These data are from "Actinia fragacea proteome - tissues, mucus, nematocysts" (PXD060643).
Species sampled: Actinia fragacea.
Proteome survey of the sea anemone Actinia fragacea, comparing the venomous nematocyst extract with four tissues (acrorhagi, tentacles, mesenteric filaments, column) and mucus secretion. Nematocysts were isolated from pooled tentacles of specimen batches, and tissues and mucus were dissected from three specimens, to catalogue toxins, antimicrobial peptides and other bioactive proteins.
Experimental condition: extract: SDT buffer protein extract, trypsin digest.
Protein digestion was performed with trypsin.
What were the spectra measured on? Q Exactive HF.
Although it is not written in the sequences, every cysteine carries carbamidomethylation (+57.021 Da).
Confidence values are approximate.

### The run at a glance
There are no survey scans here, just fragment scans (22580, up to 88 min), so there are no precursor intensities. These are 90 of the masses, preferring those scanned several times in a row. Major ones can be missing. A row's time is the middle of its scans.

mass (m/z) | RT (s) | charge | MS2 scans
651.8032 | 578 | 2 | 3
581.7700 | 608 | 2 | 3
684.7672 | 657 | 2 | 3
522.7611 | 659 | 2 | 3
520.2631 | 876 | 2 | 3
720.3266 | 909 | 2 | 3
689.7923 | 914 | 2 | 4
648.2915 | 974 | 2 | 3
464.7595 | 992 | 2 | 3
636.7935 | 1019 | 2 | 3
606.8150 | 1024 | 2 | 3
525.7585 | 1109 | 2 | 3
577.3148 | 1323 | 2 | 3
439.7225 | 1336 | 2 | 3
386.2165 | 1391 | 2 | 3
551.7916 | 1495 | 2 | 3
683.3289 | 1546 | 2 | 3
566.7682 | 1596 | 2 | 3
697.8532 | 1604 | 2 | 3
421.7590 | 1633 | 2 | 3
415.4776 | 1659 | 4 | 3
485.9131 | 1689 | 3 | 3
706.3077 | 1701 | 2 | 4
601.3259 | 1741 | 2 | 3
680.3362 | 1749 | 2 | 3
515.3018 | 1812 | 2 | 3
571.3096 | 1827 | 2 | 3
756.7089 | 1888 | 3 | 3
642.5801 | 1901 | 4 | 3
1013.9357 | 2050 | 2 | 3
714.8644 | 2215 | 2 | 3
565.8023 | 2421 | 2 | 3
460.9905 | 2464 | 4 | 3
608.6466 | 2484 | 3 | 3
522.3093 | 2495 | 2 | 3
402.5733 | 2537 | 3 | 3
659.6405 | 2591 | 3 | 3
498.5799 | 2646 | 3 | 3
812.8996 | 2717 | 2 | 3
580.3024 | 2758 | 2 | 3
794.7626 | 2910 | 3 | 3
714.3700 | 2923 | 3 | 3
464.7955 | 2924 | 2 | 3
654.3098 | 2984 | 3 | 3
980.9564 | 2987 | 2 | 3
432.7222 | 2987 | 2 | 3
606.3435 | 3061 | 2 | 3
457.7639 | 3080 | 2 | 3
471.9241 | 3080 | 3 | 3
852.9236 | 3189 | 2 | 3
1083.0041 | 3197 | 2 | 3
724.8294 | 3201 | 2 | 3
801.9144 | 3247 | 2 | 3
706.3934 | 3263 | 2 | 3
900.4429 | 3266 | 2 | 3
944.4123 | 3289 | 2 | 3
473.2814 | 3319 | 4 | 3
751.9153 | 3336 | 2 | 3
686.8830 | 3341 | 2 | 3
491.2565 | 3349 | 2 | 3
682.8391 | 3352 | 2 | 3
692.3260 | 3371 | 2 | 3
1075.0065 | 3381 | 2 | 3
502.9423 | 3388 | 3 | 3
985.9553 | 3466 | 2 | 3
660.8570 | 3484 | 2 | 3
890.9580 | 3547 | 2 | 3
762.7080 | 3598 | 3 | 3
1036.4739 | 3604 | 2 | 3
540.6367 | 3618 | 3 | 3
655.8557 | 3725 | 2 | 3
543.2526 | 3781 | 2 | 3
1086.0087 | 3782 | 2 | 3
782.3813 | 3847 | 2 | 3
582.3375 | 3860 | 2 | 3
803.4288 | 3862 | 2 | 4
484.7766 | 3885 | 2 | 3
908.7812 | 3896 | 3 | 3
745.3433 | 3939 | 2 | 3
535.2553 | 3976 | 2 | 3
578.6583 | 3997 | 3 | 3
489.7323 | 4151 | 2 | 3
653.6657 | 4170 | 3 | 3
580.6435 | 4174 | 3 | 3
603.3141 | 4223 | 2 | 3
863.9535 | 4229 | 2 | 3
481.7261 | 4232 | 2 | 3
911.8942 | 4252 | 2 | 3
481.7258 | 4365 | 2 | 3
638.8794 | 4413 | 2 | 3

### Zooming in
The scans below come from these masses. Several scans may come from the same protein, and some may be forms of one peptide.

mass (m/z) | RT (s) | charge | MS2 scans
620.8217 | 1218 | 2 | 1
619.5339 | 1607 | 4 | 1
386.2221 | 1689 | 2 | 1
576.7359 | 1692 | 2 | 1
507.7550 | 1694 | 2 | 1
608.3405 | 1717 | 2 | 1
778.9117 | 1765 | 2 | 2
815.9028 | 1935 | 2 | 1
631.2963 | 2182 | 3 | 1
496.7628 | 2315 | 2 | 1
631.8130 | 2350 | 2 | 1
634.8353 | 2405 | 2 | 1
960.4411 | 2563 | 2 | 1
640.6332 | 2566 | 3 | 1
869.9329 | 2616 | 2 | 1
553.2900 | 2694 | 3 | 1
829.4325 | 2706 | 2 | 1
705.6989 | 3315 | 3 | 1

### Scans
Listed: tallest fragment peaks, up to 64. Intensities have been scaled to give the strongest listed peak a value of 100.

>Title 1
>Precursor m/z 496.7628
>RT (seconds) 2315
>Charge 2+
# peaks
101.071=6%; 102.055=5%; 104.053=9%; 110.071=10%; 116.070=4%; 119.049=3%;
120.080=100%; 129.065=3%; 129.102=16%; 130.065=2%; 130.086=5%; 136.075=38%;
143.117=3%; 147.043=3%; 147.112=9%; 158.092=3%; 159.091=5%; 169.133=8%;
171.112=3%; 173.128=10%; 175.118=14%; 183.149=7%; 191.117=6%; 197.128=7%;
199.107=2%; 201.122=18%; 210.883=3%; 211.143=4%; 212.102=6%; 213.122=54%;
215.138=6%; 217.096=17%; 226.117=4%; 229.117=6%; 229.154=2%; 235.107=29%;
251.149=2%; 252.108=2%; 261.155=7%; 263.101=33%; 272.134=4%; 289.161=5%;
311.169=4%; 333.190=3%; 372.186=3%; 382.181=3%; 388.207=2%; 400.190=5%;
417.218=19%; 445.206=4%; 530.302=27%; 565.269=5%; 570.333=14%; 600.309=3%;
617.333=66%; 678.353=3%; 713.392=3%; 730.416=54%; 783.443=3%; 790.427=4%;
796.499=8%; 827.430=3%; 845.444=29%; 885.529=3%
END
Ion assignments:
m/z 175.12: y1 +R
m/z 289.16: y2 +N
m/z 417.22: y3 +Q
m/z 530.30: y4 +I
m/z 617.33: y5 +S
m/z 730.42: y6 +L
m/z 845.44: y7 +D
m/z 263.10: b2 +FD
m/z 158.09: y1-NH3
m/z 272.13: y2-NH3
m/z 400.19: y3-NH3
m/z 600.31: y5-NH3
m/z 713.39: y6-NH3
m/z 827.43: y7-H2O
m/z 445.21: b4-H2O
m/z 235.11: a2
m/z 173.13: int LS-CO
m/z 201.12: int LS
m/z 229.12: int DL
m/z 101.07: imm(Q)
m/z 120.08: imm(F)
Peptide matches:
- FDLSIQNR | confident, 99%
From: Isocitrate dehydrogenase [NADP] (LOC116307767, A0A6P8J1Y7, Actinia tenebrosa)

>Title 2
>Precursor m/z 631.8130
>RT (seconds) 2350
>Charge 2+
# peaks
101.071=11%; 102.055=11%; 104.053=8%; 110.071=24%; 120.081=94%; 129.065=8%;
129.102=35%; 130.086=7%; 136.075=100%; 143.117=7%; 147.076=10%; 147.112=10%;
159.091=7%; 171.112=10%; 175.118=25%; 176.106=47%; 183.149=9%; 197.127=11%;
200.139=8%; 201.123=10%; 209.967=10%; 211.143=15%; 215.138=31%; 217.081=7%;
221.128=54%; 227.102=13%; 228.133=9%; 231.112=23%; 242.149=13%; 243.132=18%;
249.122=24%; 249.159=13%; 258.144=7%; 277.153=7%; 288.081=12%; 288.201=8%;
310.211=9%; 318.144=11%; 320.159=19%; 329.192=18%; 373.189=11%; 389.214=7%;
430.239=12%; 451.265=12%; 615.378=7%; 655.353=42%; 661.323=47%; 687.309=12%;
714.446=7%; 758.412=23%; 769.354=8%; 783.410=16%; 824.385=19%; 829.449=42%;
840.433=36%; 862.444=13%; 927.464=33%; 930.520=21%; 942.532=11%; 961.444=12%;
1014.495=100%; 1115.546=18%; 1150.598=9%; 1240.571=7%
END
Ion assignments:
m/z 175.12: y1 +R
m/z 288.20: y2 +L
m/z 451.27: y3 +Y
m/z 655.35: y5 +GF
m/z 783.41: y6 +Q
m/z 840.43: y7 +G
m/z 927.46: y8 +S
m/z 1014.50: y9 +S
m/z 1115.55: y10 +T
m/z 249.12: b2 +FT
m/z 231.11: b2-H2O
m/z 318.14: b3-H2O
m/z 221.13: a2
m/z 249.16: int YL-CO
m/z 277.15: int YL
m/z 101.07: imm(Q)
m/z 120.08: imm(F)
m/z 136.08: imm(Y)
Peptide matches:
- FTSSGQGFYLR | confident, 99%
From: Lethal(2) giant larvae protein homolog 1-like isoform X1 (LOC116296285, A0A6P8I5D4, Actinia tenebrosa)

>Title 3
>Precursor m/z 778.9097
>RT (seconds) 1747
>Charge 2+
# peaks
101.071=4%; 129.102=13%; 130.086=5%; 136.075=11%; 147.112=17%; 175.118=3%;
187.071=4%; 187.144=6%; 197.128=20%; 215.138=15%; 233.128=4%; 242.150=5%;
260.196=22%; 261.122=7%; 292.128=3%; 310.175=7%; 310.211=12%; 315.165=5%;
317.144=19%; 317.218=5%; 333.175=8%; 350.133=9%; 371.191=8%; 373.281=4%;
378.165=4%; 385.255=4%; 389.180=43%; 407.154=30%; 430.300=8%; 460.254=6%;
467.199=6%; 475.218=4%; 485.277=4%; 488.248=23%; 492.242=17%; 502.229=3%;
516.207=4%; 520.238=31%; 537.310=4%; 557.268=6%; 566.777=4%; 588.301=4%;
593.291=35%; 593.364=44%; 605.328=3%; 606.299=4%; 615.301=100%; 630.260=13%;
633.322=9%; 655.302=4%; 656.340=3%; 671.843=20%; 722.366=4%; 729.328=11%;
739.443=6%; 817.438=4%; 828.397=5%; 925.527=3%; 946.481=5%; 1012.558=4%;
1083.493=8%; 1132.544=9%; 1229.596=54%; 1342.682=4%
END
Ion assignments:
m/z 147.11: y1 +K
m/z 260.20: y2 +L
m/z 317.22: y3 +G
m/z 817.44: y7
m/z 946.48: y8 +E
m/z 1132.54: y10 +GE
m/z 566.78: y10 2+
m/z 1229.60: y11 +P
m/z 615.30: y11 2+
m/z 1342.68: y12 +L
m/z 671.84: y12 2+
m/z 722.37: y13 2+ +T
m/z 215.14: b2 +IT
m/z 129.10: y1-H2O
m/z 130.09: y1-NH3
m/z 606.30: y11-H2O 2+
m/z 197.13: b2-H2O
m/z 310.21: b3-H2O
m/z 187.14: a2
m/z 187.07: int GE
m/z 655.30: int PGEENK
Peptide matches:
- ITLPGEENKEEGLK | confident, 99%
From: Lethal(2) giant larvae protein homolog 1-like isoform X1 (LOC116296285, A0A6P8I5D4, Actinia tenebrosa)

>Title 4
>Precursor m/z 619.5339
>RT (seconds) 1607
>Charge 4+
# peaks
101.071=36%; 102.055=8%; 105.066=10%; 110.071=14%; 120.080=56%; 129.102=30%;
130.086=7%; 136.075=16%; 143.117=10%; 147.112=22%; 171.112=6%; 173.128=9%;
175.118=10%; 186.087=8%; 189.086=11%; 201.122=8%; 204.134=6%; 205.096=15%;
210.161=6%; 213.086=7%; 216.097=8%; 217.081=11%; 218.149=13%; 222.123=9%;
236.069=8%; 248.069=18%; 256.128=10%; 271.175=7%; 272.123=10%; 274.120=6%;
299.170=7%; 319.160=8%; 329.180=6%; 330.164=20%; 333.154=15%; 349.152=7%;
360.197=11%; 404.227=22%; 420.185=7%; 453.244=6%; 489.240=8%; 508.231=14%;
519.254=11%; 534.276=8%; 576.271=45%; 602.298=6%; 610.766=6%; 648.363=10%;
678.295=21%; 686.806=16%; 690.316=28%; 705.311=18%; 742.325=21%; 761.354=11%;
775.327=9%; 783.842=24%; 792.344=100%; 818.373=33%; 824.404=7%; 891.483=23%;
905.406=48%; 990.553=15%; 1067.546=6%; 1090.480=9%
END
Ion assignments:
m/z 175.12: y1 +R
m/z 360.20: y3 +NA
m/z 489.24: y4 +E
m/z 576.27: y5 +S
m/z 705.31: y6 +E
m/z 792.34: y7 +S
m/z 678.30: b12 2+
m/z 742.33: b13 2+ +Q
m/z 783.84: b14-H2O 2+
m/z 299.17: int NAL
m/z 329.18: int QTV
m/z 101.07: imm(Q)
m/z 102.06: imm(E)
m/z 110.07: imm(H)
Peptide matches:
- GMKEENALHSEEQTVSESENAR | fairly confident, 90%
From: Lethal(2) giant larvae protein homolog 1-like isoform X1 (LOC116296285, A0A6P8I5D4, Actinia tenebrosa)

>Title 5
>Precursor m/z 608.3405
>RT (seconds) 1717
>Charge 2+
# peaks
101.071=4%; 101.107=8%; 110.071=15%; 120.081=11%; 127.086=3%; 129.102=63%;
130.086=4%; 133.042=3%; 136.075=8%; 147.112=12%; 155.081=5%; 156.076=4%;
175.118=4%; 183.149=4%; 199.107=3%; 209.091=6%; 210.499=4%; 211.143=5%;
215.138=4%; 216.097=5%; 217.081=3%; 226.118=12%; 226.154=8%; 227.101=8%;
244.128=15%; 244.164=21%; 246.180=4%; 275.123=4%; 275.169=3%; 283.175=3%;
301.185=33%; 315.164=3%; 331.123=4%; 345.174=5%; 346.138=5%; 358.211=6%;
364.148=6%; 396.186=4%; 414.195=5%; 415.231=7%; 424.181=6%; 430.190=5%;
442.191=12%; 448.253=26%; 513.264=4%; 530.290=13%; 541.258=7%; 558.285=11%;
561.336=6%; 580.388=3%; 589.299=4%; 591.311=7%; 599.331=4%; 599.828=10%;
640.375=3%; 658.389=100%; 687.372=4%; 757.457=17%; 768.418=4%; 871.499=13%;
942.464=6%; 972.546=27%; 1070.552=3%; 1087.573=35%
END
Ion assignments:
m/z 147.11: y1 +K
m/z 358.21: y4 +GPG
m/z 1087.57: y11
m/z 301.19: b3 +KAT
m/z 129.10: y1-H2O
m/z 130.09: y1-NH3
m/z 1070.55: y11-NH3
m/z 283.18: b3-H2O
m/z 101.11: a1
m/z 599.33: p-H2O 2+
m/z 599.83: p-NH3 2+
m/z 120.08: imm(F)
Peptide matches:
- KATDFVVPGPGK | tentative, 45%
- KDLEGLTNVAR | doubtful, 15%
The fragments do not clearly separate these candidates.
From: Isocitrate dehydrogenase [NADP] (LOC116307767, A0A6P8J1Y7, Actinia tenebrosa), if the peptide is right

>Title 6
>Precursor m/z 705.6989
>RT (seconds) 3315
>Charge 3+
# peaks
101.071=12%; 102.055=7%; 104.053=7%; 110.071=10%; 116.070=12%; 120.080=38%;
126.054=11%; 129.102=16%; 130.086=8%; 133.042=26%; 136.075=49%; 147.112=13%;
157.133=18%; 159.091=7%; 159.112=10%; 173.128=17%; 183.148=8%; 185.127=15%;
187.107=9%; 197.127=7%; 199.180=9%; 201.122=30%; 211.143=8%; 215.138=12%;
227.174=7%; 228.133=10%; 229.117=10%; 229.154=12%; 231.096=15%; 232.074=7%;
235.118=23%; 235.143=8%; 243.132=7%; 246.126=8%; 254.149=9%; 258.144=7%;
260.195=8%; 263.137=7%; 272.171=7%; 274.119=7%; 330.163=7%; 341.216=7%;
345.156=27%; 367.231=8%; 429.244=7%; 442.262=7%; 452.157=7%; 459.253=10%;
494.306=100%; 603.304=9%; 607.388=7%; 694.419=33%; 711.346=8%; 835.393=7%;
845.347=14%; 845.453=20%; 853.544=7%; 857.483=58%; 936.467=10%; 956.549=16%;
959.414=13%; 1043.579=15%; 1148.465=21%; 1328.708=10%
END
Ion assignments:
m/z 147.11: y1 +K
m/z 260.20: y2 +L
m/z 494.31: y4 +PH
m/z 607.39: y5 +I
m/z 694.42: y6 +S
m/z 857.48: y7 +Y
m/z 429.24: y7 2+
m/z 956.55: y8 +V
m/z 1043.58: y9 +S
m/z 1328.71: y12 +GDL
m/z 185.13: b2 +LA
m/z 345.16: b3 +C
m/z 959.41: b9
m/z 129.10: y1-H2O
m/z 130.09: y1-NH3
m/z 157.13: a2
m/z 159.11: int SV-CO
m/z 173.13: int LS-CO
m/z 183.15: int IP-CO
m/z 187.11: int SV
m/z 201.12: int LS
m/z 211.14: int IP
m/z 229.12: int DL
m/z 232.07: int AC
m/z 235.12: int PH
m/z 235.14: int VY-CO
m/z 246.13: int CL-CO
m/z 263.14: int VY
m/z 274.12: int CL
m/z 101.07: imm(Q)
m/z 110.07: imm(H)
m/z 133.04: imm(C(cam))
m/z 136.08: imm(Y)
Peptide matches:
- LACLSNQGDLSVYSIPHLK | confident, 99%
From: Lethal(2) giant larvae protein homolog 1-like isoform X1 (LOC116296285, A0A6P8I5D4, Actinia tenebrosa)

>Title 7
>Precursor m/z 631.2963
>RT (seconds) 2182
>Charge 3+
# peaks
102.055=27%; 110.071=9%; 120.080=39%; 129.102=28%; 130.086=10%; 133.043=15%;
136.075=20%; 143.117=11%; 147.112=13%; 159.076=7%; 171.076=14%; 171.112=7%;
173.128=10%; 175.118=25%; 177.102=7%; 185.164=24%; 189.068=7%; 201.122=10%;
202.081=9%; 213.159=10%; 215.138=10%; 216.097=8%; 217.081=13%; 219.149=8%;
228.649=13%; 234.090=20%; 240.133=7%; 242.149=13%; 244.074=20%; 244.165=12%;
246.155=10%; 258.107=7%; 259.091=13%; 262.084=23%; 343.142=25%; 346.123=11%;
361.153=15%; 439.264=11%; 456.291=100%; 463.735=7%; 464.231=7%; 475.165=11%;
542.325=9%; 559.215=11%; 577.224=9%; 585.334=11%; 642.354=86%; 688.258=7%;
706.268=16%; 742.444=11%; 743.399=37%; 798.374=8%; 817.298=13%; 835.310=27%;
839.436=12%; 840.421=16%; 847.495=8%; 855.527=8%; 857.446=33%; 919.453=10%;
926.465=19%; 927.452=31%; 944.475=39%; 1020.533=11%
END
Ion assignments:
m/z 175.12: y1 +R
m/z 246.16: y2 +A
m/z 456.29: y4 +PI
m/z 228.65: y4 2+
m/z 585.33: y5 +E
m/z 642.35: y6 +G
m/z 743.40: y7 +T
m/z 857.45: y8 +N
m/z 944.48: y9 +S
m/z 262.08: b2 +CT
m/z 361.15: b3 +V
m/z 577.22: b5 +SE
m/z 706.27: b6 +E
m/z 835.31: b7 +E
m/z 439.26: y4-NH3
m/z 839.44: y8-H2O
m/z 840.42: y8-NH3
m/z 926.47: y9-H2O
m/z 927.45: y9-NH3
m/z 463.74: y9-H2O 2+
m/z 464.23: y9-NH3 2+
m/z 244.07: b2-H2O
m/z 343.14: b3-H2O
m/z 559.22: b5-H2O
m/z 688.26: b6-H2O
m/z 817.30: b7-H2O
m/z 133.04: a1
m/z 234.09: a2
m/z 159.08: int TG
m/z 173.13: int TV-CO
m/z 201.12: int TV
m/z 202.08: int SN
m/z 216.10: int NT
m/z 217.08: int SE
m/z 259.09: int EE
m/z 346.12: int SEE
m/z 475.17: int SEEE
m/z 102.06: imm(E)
Peptide matches:
- CTVSEEELSNTGEPIAR | confident, 99%
From: Lethal(2) giant larvae protein homolog 1-like isoform X1 (LOC116296285, A0A6P8I5D4, Actinia tenebrosa)

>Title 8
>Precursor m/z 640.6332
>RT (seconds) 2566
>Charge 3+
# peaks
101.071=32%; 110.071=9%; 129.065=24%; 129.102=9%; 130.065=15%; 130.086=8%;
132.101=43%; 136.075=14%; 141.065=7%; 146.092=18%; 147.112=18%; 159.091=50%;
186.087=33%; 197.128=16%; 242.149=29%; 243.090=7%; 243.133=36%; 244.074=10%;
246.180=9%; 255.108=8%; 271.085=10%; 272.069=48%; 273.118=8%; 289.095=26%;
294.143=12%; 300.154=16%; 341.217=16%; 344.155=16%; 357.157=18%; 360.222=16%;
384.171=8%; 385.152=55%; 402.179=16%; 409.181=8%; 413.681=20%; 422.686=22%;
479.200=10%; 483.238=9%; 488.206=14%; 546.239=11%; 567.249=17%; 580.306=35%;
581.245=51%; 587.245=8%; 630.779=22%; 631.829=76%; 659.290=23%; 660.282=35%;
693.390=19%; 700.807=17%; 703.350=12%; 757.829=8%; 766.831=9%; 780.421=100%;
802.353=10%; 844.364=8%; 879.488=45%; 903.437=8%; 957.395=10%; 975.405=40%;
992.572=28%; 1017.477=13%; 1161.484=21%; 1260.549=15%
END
Ion assignments:
m/z 132.10: y1 +I
m/z 409.18: b4
m/z 546.24: b5 +H
m/z 660.28: b6 +N
m/z 844.36: b8 +PS
m/z 422.69: b8 2+
m/z 975.41: b9 +M
m/z 488.21: b9 2+
m/z 1161.48: b10 +W
m/z 581.25: b10 2+
m/z 1260.55: b11 +V
m/z 630.78: b11 2+
m/z 659.29: b12 2+ +G
m/z 766.83: b14 2+ +TN
m/z 802.35: b15 2+ +A
m/z 242.15: y2-H2O
m/z 243.13: y2-NH3
m/z 300.15: y3-NH3
m/z 413.68: b8-H2O 2+
m/z 957.40: b9-H2O
m/z 479.20: b9-H2O 2+
m/z 700.81: b13-H2O 2+
m/z 757.83: b14-H2O 2+
m/z 255.11: int GTN-H2O
m/z 273.12: int GTN
m/z 344.16: int GTNA
m/z 101.07: imm(Q)
m/z 110.07: imm(H)
m/z 159.09: imm(W)
Peptide matches:
- DGVHHNPSMWVGTNAGQI | confident, 99%
From: Lethal(2) giant larvae protein homolog 1-like isoform X1 (LOC116296285, A0A6P8I5D4, Actinia tenebrosa)

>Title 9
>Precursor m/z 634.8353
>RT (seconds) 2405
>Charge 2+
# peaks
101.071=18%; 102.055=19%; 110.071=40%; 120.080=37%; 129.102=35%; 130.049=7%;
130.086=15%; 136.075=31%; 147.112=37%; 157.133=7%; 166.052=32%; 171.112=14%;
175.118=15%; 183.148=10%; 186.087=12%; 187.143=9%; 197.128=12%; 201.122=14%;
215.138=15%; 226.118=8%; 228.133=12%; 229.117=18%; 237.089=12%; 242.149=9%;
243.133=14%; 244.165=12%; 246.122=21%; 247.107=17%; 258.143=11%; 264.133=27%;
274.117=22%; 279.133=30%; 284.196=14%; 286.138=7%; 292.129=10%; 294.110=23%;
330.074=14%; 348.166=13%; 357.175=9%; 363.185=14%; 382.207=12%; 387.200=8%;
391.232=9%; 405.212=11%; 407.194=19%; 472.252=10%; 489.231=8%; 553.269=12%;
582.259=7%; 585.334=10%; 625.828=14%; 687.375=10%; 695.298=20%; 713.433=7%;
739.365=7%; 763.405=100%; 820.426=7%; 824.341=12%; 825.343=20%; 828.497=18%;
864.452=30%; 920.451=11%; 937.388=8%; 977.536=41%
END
Ion assignments: no ion series assigned
Peptide matches: no peptide assigned

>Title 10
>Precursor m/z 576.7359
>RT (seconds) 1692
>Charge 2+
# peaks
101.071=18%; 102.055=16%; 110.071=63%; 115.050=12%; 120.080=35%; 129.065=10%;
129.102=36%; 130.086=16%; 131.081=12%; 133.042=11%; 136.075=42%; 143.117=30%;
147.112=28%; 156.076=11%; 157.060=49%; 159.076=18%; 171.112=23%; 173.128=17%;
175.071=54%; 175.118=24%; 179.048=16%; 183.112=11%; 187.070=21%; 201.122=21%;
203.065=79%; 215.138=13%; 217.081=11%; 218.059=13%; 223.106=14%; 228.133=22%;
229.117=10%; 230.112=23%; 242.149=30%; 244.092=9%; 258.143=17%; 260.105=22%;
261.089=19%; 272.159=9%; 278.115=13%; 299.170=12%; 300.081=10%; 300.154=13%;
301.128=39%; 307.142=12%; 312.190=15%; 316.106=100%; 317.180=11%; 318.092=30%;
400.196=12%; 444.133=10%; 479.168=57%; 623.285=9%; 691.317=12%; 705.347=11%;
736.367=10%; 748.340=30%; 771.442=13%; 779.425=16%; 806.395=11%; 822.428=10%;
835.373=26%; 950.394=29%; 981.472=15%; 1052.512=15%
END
Ion assignments:
m/z 179.05: y1 +C
m/z 316.11: y2 +H
m/z 479.17: y3 +Y
m/z 691.32: y5 +LV
m/z 748.34: y6 +G
m/z 835.37: y7 +S
m/z 950.39: y8 +D
m/z 203.07: b2 +SD
m/z 318.09: b3 +D
m/z 300.08: b3-H2O
m/z 444.13: b5-H2O
m/z 175.07: a2
m/z 258.14: int SGL
m/z 400.20: int VYH
m/z 110.07: imm(H)
m/z 133.04: imm(C(cam))
m/z 136.08: imm(Y)
Peptide matches:
- SDDSGLVYHC | confident, 99%
From: Lethal(2) giant larvae protein homolog 1-like isoform X1 (LOC116296285, A0A6P8I5D4, Actinia tenebrosa)

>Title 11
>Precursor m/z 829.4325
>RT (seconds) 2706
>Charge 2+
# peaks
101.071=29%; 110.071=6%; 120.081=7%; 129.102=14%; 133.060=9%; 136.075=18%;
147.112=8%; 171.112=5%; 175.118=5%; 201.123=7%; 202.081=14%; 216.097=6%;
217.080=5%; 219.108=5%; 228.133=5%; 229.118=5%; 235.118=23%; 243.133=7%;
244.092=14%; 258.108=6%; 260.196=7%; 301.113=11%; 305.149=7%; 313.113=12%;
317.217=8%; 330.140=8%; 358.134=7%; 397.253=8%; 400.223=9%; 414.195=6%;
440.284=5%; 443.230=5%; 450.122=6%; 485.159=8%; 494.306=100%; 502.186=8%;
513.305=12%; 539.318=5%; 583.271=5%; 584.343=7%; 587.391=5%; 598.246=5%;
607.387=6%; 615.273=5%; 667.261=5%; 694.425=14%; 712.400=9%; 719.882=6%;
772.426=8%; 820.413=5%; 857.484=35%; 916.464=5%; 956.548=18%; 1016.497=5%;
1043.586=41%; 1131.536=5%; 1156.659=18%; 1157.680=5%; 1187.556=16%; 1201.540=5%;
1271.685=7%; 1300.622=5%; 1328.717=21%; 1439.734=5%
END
Compared with scan 6, the neutral mass is about 457.22 Da lighter. Recurring here: that scan's y2, y4, y5, y6, y7, y8, y9 and y12. Shifted by that mass: scan 6's b9 to 502.19 (b5 here).
Ion assignments:
m/z 147.11: y1 +K
m/z 260.20: y2 +L
m/z 397.25: y3 +H
m/z 494.31: y4 +P
m/z 607.39: y5 +I
m/z 694.43: y6 +S
m/z 857.48: y7 +Y
m/z 956.55: y8 +V
m/z 1043.59: y9 +S
m/z 1156.66: y10 +L
m/z 1271.69: y11 +D
m/z 1328.72: y12 +G
m/z 202.08: b2 +SN
m/z 330.14: b3 +Q
m/z 502.19: b5 +GD
m/z 615.27: b6 +L
m/z 129.10: y1-H2O
m/z 1439.73: y13-NH3
m/z 719.88: y13-H2O 2+
m/z 313.11: b3-NH3
m/z 485.16: b5-NH3
m/z 598.25: b6-NH3
m/z 820.41: p-H2O 2+
m/z 201.12: int LS
m/z 229.12: int DL
m/z 235.12: int PH
m/z 301.11: int QGD
m/z 414.20: int QGDL
m/z 101.07: imm(Q)
m/z 110.07: imm(H)
m/z 136.08: imm(Y)
Peptide matches:
- SNQGDLSVYSIPHLK | confident, 99%
From: Lethal(2) giant larvae protein homolog 1-like isoform X1 (LOC116296285, A0A6P8I5D4, Actinia tenebrosa)

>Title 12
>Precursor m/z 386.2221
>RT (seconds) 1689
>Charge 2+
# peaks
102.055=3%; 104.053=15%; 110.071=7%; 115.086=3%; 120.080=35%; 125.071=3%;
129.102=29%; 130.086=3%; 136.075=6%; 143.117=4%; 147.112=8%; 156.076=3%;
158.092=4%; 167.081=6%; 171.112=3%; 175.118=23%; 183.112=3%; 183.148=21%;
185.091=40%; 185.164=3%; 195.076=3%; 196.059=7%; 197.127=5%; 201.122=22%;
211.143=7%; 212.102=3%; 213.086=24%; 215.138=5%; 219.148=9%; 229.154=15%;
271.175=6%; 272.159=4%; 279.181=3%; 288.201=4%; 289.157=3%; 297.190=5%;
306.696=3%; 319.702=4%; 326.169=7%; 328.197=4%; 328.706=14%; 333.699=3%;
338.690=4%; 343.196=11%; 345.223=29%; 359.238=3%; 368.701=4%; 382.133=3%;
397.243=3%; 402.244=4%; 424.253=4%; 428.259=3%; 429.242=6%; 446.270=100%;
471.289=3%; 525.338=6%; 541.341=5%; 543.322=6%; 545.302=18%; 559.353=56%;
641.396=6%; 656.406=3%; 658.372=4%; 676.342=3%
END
Ion assignments:
m/z 175.12: y1 +R
m/z 288.20: y2 +L
m/z 345.22: y3 +G
m/z 446.27: y4 +T
m/z 559.35: y5 +I
m/z 656.41: y6 +P
m/z 328.71: y6 2+
m/z 213.09: b2 +DP
m/z 326.17: b3 +I
m/z 158.09: y1-NH3
m/z 271.18: y2-NH3
m/z 328.20: y3-NH3
m/z 428.26: y4-H2O
m/z 429.24: y4-NH3
m/z 541.34: y5-H2O
m/z 319.70: y6-H2O 2+
m/z 195.08: b2-H2O
m/z 185.09: a2
m/z 143.12: int GL-CO
m/z 171.11: int GL
m/z 183.15: int PI-CO
m/z 197.13: int IT-H2O
m/z 211.14: int PI
m/z 215.14: int IT
m/z 272.16: int ITG
Peptide matches:
- DPITGLR | confident, 99%
From: Pyruvate dehydrogenase E1 component subunit alpha (LOC116294308, A0A6P8HRK4, Actinia tenebrosa)

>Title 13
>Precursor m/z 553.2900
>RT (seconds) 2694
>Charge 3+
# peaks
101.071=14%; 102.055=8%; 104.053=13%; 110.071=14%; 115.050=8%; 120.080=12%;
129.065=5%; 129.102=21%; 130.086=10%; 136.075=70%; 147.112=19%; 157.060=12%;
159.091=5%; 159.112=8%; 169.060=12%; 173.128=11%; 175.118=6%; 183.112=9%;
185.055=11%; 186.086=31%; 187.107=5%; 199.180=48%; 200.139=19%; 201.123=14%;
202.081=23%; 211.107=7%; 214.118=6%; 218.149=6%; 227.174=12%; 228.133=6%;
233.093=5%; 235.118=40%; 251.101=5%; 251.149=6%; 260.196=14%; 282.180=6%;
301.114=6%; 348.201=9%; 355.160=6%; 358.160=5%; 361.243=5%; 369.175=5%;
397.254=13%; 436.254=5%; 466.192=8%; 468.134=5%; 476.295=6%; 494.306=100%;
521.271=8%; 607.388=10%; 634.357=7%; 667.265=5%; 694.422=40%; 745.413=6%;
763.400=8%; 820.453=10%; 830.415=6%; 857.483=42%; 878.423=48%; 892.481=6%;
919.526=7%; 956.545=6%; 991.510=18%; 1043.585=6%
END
The same neutral mass as scan 11, at another charge and at about the same time. Recurring here: scan 11's y2, y3, y4, y5, y6, y7, y8 and y9.
Ion assignments:
m/z 147.11: y1 +K
m/z 260.20: y2 +L
m/z 397.25: y3 +H
m/z 494.31: y4 +P
m/z 607.39: y5 +I
m/z 694.42: y6 +S
m/z 857.48: y7 +Y
m/z 956.55: y8 +V
m/z 1043.59: y9 +S
m/z 202.08: b2 +SN
m/z 129.10: y1-H2O
m/z 130.09: y1-NH3
m/z 476.30: y4-H2O
m/z 185.06: b2-NH3
m/z 159.11: int SV-CO
m/z 173.13: int LS-CO
m/z 183.11: int LS-H2O
m/z 186.09: int QG
m/z 187.11: int SV
m/z 201.12: int LS
m/z 233.09: int YS-H2O
m/z 235.12: int PH
m/z 251.10: int YS
m/z 251.15: int HL
m/z 301.11: int QGD
m/z 348.20: int IPH
m/z 101.07: imm(Q)
m/z 110.07: imm(H)
m/z 136.08: imm(Y)
Peptide matches:
- SNQGDLSVYSIPHLK | confident, 99%
From: Lethal(2) giant larvae protein homolog 1-like isoform X1 (LOC116296285, A0A6P8I5D4, Actinia tenebrosa)

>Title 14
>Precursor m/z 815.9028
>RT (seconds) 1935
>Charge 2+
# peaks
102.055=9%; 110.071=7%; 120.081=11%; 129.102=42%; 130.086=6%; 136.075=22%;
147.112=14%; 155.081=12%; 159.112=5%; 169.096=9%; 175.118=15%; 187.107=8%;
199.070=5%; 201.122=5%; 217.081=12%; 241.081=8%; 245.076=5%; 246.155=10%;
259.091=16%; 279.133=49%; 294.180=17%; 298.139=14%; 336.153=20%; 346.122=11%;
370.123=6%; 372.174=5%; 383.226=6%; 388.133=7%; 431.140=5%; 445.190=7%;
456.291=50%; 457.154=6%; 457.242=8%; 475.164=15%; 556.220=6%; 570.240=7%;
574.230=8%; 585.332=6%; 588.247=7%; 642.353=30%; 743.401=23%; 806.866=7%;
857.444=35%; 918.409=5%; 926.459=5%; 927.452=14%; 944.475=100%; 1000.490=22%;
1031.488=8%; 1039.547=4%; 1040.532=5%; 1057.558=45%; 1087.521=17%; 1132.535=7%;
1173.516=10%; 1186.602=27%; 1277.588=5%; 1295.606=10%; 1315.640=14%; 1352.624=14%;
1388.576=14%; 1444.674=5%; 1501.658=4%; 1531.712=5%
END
Relative to scan 7, this peptide measures about 261.08 Da lighter. Recurring here: scan 7's y1, y2, y4, y5, y6, y7, y8 and y9. Moved by the same mass: scan 7's b6 to 445.19 (b4 here), b7 to 574.23 (b5 here).
Ion assignments:
m/z 175.12: y1 +R
m/z 246.16: y2 +A
m/z 456.29: y4 +PI
m/z 585.33: y5 +E
m/z 642.35: y6 +G
m/z 743.40: y7 +T
m/z 857.44: y8 +N
m/z 944.48: y9 +S
m/z 1057.56: y10 +L
m/z 1186.60: y11 +E
m/z 1315.64: y12 +E
m/z 1444.67: y13 +E
m/z 1531.71: y14 +S
m/z 187.11: b2 +VS
m/z 445.19: b4 +EE
m/z 574.23: b5 +E
m/z 926.46: y9-H2O
m/z 927.45: y9-NH3
m/z 1039.55: y10-H2O
m/z 1040.53: y10-NH3
m/z 169.10: b2-H2O
m/z 298.14: b3-H2O
m/z 556.22: b5-H2O
m/z 159.11: a2
m/z 199.07: int SE-H2O
m/z 201.12: int LS
m/z 217.08: int SE
m/z 241.08: int EE-H2O
m/z 259.09: int EE
m/z 346.12: int SEE
m/z 370.12: int EEE-H2O
m/z 372.17: int EEL
m/z 388.13: int EEE
m/z 475.16: int SEEE
m/z 102.06: imm(E)
Peptide matches:
- VSEEELSNTGEPIAR | confident, 99%
From: Lethal(2) giant larvae protein homolog 1-like isoform X1 (LOC116296285, A0A6P8I5D4, Actinia tenebrosa)

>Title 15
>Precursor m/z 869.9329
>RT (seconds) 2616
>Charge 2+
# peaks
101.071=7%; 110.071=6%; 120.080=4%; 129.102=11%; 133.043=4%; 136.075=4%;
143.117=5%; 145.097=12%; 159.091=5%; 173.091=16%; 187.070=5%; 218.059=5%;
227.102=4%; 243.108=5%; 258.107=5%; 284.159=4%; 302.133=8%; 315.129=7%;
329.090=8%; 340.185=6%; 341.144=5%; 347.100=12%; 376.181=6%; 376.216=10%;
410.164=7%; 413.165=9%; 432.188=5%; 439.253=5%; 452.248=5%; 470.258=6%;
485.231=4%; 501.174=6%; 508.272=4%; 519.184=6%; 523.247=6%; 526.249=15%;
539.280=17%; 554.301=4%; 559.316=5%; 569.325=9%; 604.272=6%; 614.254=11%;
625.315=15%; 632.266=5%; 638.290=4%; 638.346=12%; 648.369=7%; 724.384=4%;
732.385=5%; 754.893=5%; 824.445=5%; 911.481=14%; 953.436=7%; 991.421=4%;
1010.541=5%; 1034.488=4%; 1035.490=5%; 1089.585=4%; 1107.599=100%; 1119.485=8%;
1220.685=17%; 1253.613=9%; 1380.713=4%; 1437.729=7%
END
Ion assignments:
m/z 376.22: y3 +TQK
m/z 539.28: y4 +Y
m/z 638.35: y5 +V
m/z 824.45: y7 +SV
m/z 911.48: y8 +S
m/z 1010.54: y9 +V
m/z 1107.60: y10 +P
m/z 554.30: y10 2+
m/z 1220.69: y11 +I
m/z 1380.71: y12 +C
m/z 1437.73: y13 +G
m/z 173.09: b2 +TA
m/z 302.13: b3 +E
m/z 519.18: b5 +GC
m/z 632.27: b6 +I
m/z 129.10: y1-H2O
m/z 1089.59: y10-H2O
m/z 341.14: b4-H2O
m/z 501.17: b5-H2O
m/z 614.25: b6-H2O
m/z 145.10: a2
m/z 604.27: a6
m/z 187.07: int EG
m/z 218.06: int GC
m/z 258.11: int AEG
m/z 284.16: int PVS
m/z 329.09: int EGC-H2O
m/z 347.10: int EGC
m/z 470.26: int PVSSV
m/z 569.33: int PVSSVV
m/z 101.07: imm(Q)
m/z 133.04: imm(C(cam))
m/z 136.08: imm(Y)
Peptide matches:
- TAEGCIPVSSVVYTQK | fairly confident, 90%
From: Mammalian ependymin-related protein 1-like (LOC116299581, A0A6P8I695, Actinia tenebrosa)

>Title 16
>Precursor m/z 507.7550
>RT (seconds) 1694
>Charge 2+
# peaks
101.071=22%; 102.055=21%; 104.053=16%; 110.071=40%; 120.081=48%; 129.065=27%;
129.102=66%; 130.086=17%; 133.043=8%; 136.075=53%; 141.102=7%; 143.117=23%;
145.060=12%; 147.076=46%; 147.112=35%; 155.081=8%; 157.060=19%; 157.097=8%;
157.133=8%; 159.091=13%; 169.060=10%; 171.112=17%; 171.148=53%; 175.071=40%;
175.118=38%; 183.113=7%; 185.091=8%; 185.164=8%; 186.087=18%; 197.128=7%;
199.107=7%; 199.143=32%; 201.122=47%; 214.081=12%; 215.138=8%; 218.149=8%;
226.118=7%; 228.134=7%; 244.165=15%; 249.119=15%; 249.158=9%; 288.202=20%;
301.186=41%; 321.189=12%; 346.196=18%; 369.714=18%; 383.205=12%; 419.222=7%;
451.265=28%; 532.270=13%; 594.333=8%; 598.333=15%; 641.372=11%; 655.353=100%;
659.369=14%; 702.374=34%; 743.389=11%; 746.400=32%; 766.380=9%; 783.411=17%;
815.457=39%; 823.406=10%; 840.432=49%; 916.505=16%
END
Relative to scan 2, the neutral mass is about 248.12 Da lighter. The peaks in common include that scan's y1, y2, y3, y5, y6 and y7.
Ion assignments:
m/z 175.12: y1 +R
m/z 288.20: y2 +L
m/z 451.27: y3 +Y
m/z 598.33: y4 +F
m/z 655.35: y5 +G
m/z 783.41: y6 +Q
m/z 840.43: y7 +G
m/z 175.07: b2 +SS
m/z 766.38: y6-NH3
m/z 823.41: y7-NH3
m/z 157.06: b2-H2O
m/z 214.08: b3-H2O
m/z 147.08: a2
m/z 101.07: imm(Q)
m/z 120.08: imm(F)
m/z 136.08: imm(Y)
Peptide matches:
- SSGQGFYLR | confident, 99%
From: Lethal(2) giant larvae protein homolog 1-like isoform X1 (LOC116296285, A0A6P8I5D4, Actinia tenebrosa)

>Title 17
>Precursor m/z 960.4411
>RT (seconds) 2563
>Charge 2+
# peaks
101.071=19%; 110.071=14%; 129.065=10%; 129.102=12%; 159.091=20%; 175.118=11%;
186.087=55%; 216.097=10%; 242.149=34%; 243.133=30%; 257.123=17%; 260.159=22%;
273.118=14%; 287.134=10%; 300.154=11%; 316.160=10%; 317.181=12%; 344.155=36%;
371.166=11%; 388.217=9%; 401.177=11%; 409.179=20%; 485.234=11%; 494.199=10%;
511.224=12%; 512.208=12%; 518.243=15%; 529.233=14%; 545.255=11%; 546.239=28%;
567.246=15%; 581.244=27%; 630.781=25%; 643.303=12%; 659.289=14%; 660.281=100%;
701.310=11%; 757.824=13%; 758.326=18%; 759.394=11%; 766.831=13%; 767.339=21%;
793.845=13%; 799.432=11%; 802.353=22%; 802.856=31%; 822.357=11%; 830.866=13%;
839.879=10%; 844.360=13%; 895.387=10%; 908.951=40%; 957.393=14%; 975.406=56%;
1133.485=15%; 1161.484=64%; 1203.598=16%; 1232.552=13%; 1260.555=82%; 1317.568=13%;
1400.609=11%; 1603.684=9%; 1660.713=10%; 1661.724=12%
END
The same neutral mass as scan 8, in a different charge state and at about the same time. The peaks in common include that scan's b9, b10, b10 2+, b11, b11 2+, b12 2+, b14 2+ and b15 2+.
Ion assignments:
m/z 260.16: y2 +QI
m/z 317.18: y3 +G
m/z 388.22: y4 +A
m/z 759.39: y8
m/z 409.18: b4
m/z 546.24: b5 +H
m/z 660.28: b6 +N
m/z 844.36: b8 +PS
m/z 975.41: b9 +M
m/z 1161.48: b10 +W
m/z 581.24: b10 2+
m/z 1260.56: b11 +V
m/z 630.78: b11 2+
m/z 1317.57: b12 +G
m/z 659.29: b12 2+
m/z 766.83: b14 2+ +TN
m/z 1603.68: b15 +A
m/z 802.35: b15 2+
m/z 1660.71: b16 +G
m/z 830.87: b16 2+
m/z 242.15: y2-H2O
m/z 243.13: y2-NH3
m/z 300.15: y3-NH3
m/z 485.23: y5-NH3
m/z 643.30: y7-NH3
m/z 957.39: b9-H2O
m/z 1400.61: b13-H2O
m/z 701.31: b13-NH3 2+
m/z 757.82: b14-H2O 2+
m/z 758.33: b14-NH3 2+
m/z 793.85: b15-NH3 2+
m/z 822.36: b16-NH3 2+
m/z 518.24: a5
m/z 1133.49: a10
m/z 1232.55: a11
m/z 129.07: int AG
m/z 186.09: int NA
m/z 216.10: int TN
m/z 257.12: int AGQ
m/z 273.12: int GTN
m/z 287.13: int TNA
m/z 344.16: int GTNA
m/z 371.17: int NAGQ
m/z 101.07: imm(Q)
m/z 110.07: imm(H)
m/z 159.09: imm(W)
m/z 767.34: b14 2+ M+1
m/z 802.86: b15 2+ M+1
m/z 1661.72: b16 M+1
Peptide matches:
- DGVHHNPSMWVGTNAGQI | confident, 99%
From: Lethal(2) giant larvae protein homolog 1-like isoform X1 (LOC116296285, A0A6P8I5D4, Actinia tenebrosa)

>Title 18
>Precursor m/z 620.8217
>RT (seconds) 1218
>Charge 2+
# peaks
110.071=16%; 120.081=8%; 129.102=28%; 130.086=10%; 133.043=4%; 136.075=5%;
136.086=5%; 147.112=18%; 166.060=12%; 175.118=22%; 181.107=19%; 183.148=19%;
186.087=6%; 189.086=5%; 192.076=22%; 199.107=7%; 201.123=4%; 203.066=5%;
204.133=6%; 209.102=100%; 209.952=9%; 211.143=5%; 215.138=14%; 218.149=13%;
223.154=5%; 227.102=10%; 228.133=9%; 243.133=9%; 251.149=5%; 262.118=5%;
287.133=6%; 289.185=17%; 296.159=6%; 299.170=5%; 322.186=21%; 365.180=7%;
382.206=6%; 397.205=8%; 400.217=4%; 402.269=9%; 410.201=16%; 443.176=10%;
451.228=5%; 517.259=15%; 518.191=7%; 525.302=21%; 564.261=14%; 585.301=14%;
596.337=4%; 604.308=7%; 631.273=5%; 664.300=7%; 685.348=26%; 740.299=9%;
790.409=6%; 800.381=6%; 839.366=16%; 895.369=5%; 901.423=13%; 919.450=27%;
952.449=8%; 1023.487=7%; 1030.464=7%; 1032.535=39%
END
Ion assignments:
m/z 147.11: y1 +K
m/z 218.15: y2 +A
m/z 289.19: y3 +A
m/z 402.27: y4 +I
m/z 790.41: y7 +ECV
m/z 919.45: y8 +E
m/z 1032.54: y9 +I
m/z 585.30: y10 2+ +H
m/z 209.10: b2 +AH
m/z 322.19: b3 +I
m/z 451.23: b4 +E
m/z 740.30: b6 +EC
m/z 839.37: b7 +V
m/z 952.45: b8 +I
m/z 1023.49: b9 +A
m/z 129.10: y1-H2O
m/z 130.09: y1-NH3
m/z 201.12: y2-NH3
m/z 181.11: a2
m/z 215.14: int IE-CO
m/z 223.15: int HI-CO
m/z 243.13: int IE
m/z 251.15: int HI
m/z 518.19: int EECV
m/z 110.07: imm(H)
m/z 133.04: imm(C(cam))
Peptide matches:
- AHIEECVIAAK | confident, 99%
From: Pyruvate dehydrogenase E1 component subunit alpha (LOC116294308, A0A6P8HRK4, Actinia tenebrosa)

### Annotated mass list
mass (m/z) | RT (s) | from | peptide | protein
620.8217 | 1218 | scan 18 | AHIEECVIAAK | Pyruvate dehydrogenase E1 component subunit alpha (A0A6P8HRK4)
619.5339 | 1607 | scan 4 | GMKEENALHSEEQTVSESENAR | Lethal(2) giant larvae protein homolog 1-like isoform X1 (A0A6P8I5D4)
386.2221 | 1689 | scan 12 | DPITGLR | Pyruvate dehydrogenase E1 component subunit alpha (A0A6P8HRK4)
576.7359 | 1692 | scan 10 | SDDSGLVYHC | Lethal(2) giant larvae protein homolog 1-like isoform X1 (A0A6P8I5D4)
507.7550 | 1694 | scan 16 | SSGQGFYLR | Lethal(2) giant larvae protein homolog 1-like isoform X1 (A0A6P8I5D4)
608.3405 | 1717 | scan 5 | KATDFVVPGPGK (only a guess) | Isocitrate dehydrogenase [NADP] (A0A6P8J1Y7), if the peptide is right
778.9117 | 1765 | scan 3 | ITLPGEENKEEGLK | Lethal(2) giant larvae protein homolog 1-like isoform X1 (A0A6P8I5D4)
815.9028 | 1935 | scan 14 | VSEEELSNTGEPIAR | Lethal(2) giant larvae protein homolog 1-like isoform X1 (A0A6P8I5D4)
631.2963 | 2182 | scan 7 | CTVSEEELSNTGEPIAR | Lethal(2) giant larvae protein homolog 1-like isoform X1 (A0A6P8I5D4)
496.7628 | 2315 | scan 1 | FDLSIQNR | Isocitrate dehydrogenase [NADP] (A0A6P8J1Y7)
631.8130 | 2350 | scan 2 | FTSSGQGFYLR | Lethal(2) giant larvae protein homolog 1-like isoform X1 (A0A6P8I5D4)
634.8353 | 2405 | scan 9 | unlabelled | -
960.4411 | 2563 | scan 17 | DGVHHNPSMWVGTNAGQI | Lethal(2) giant larvae protein homolog 1-like isoform X1 (A0A6P8I5D4)
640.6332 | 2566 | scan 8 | DGVHHNPSMWVGTNAGQI | Lethal(2) giant larvae protein homolog 1-like isoform X1 (A0A6P8I5D4)
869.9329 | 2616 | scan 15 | TAEGCIPVSSVVYTQK | Mammalian ependymin-related protein 1-like (A0A6P8I695)
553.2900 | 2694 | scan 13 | SNQGDLSVYSIPHLK | Lethal(2) giant larvae protein homolog 1-like isoform X1 (A0A6P8I5D4)
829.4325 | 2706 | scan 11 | SNQGDLSVYSIPHLK | Lethal(2) giant larvae protein homolog 1-like isoform X1 (A0A6P8I5D4)
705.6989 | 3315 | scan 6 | LACLSNQGDLSVYSIPHLK | Lethal(2) giant larvae protein homolog 1-like isoform X1 (A0A6P8I5D4)

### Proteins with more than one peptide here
- Scans 2, 3, 4, 6, 7, 8, 10, 11, 13, 14, 16 and 17: 10 peptides of Lethal(2) giant larvae protein homolog 1-like isoform X1 (LOC116296285, A0A6P8I5D4, Actinia tenebrosa). These scans cover residues 620-636, 713-730, 735-748, 840-868, 889-899 and 1074-1095 of its 1192 residues.
- Scans 12 and 18: 2 peptides of Pyruvate dehydrogenase E1 component subunit alpha (LOC116294308, A0A6P8HRK4, Actinia tenebrosa). These scans cover residues 318-324 and 347-357 of its 394 residues.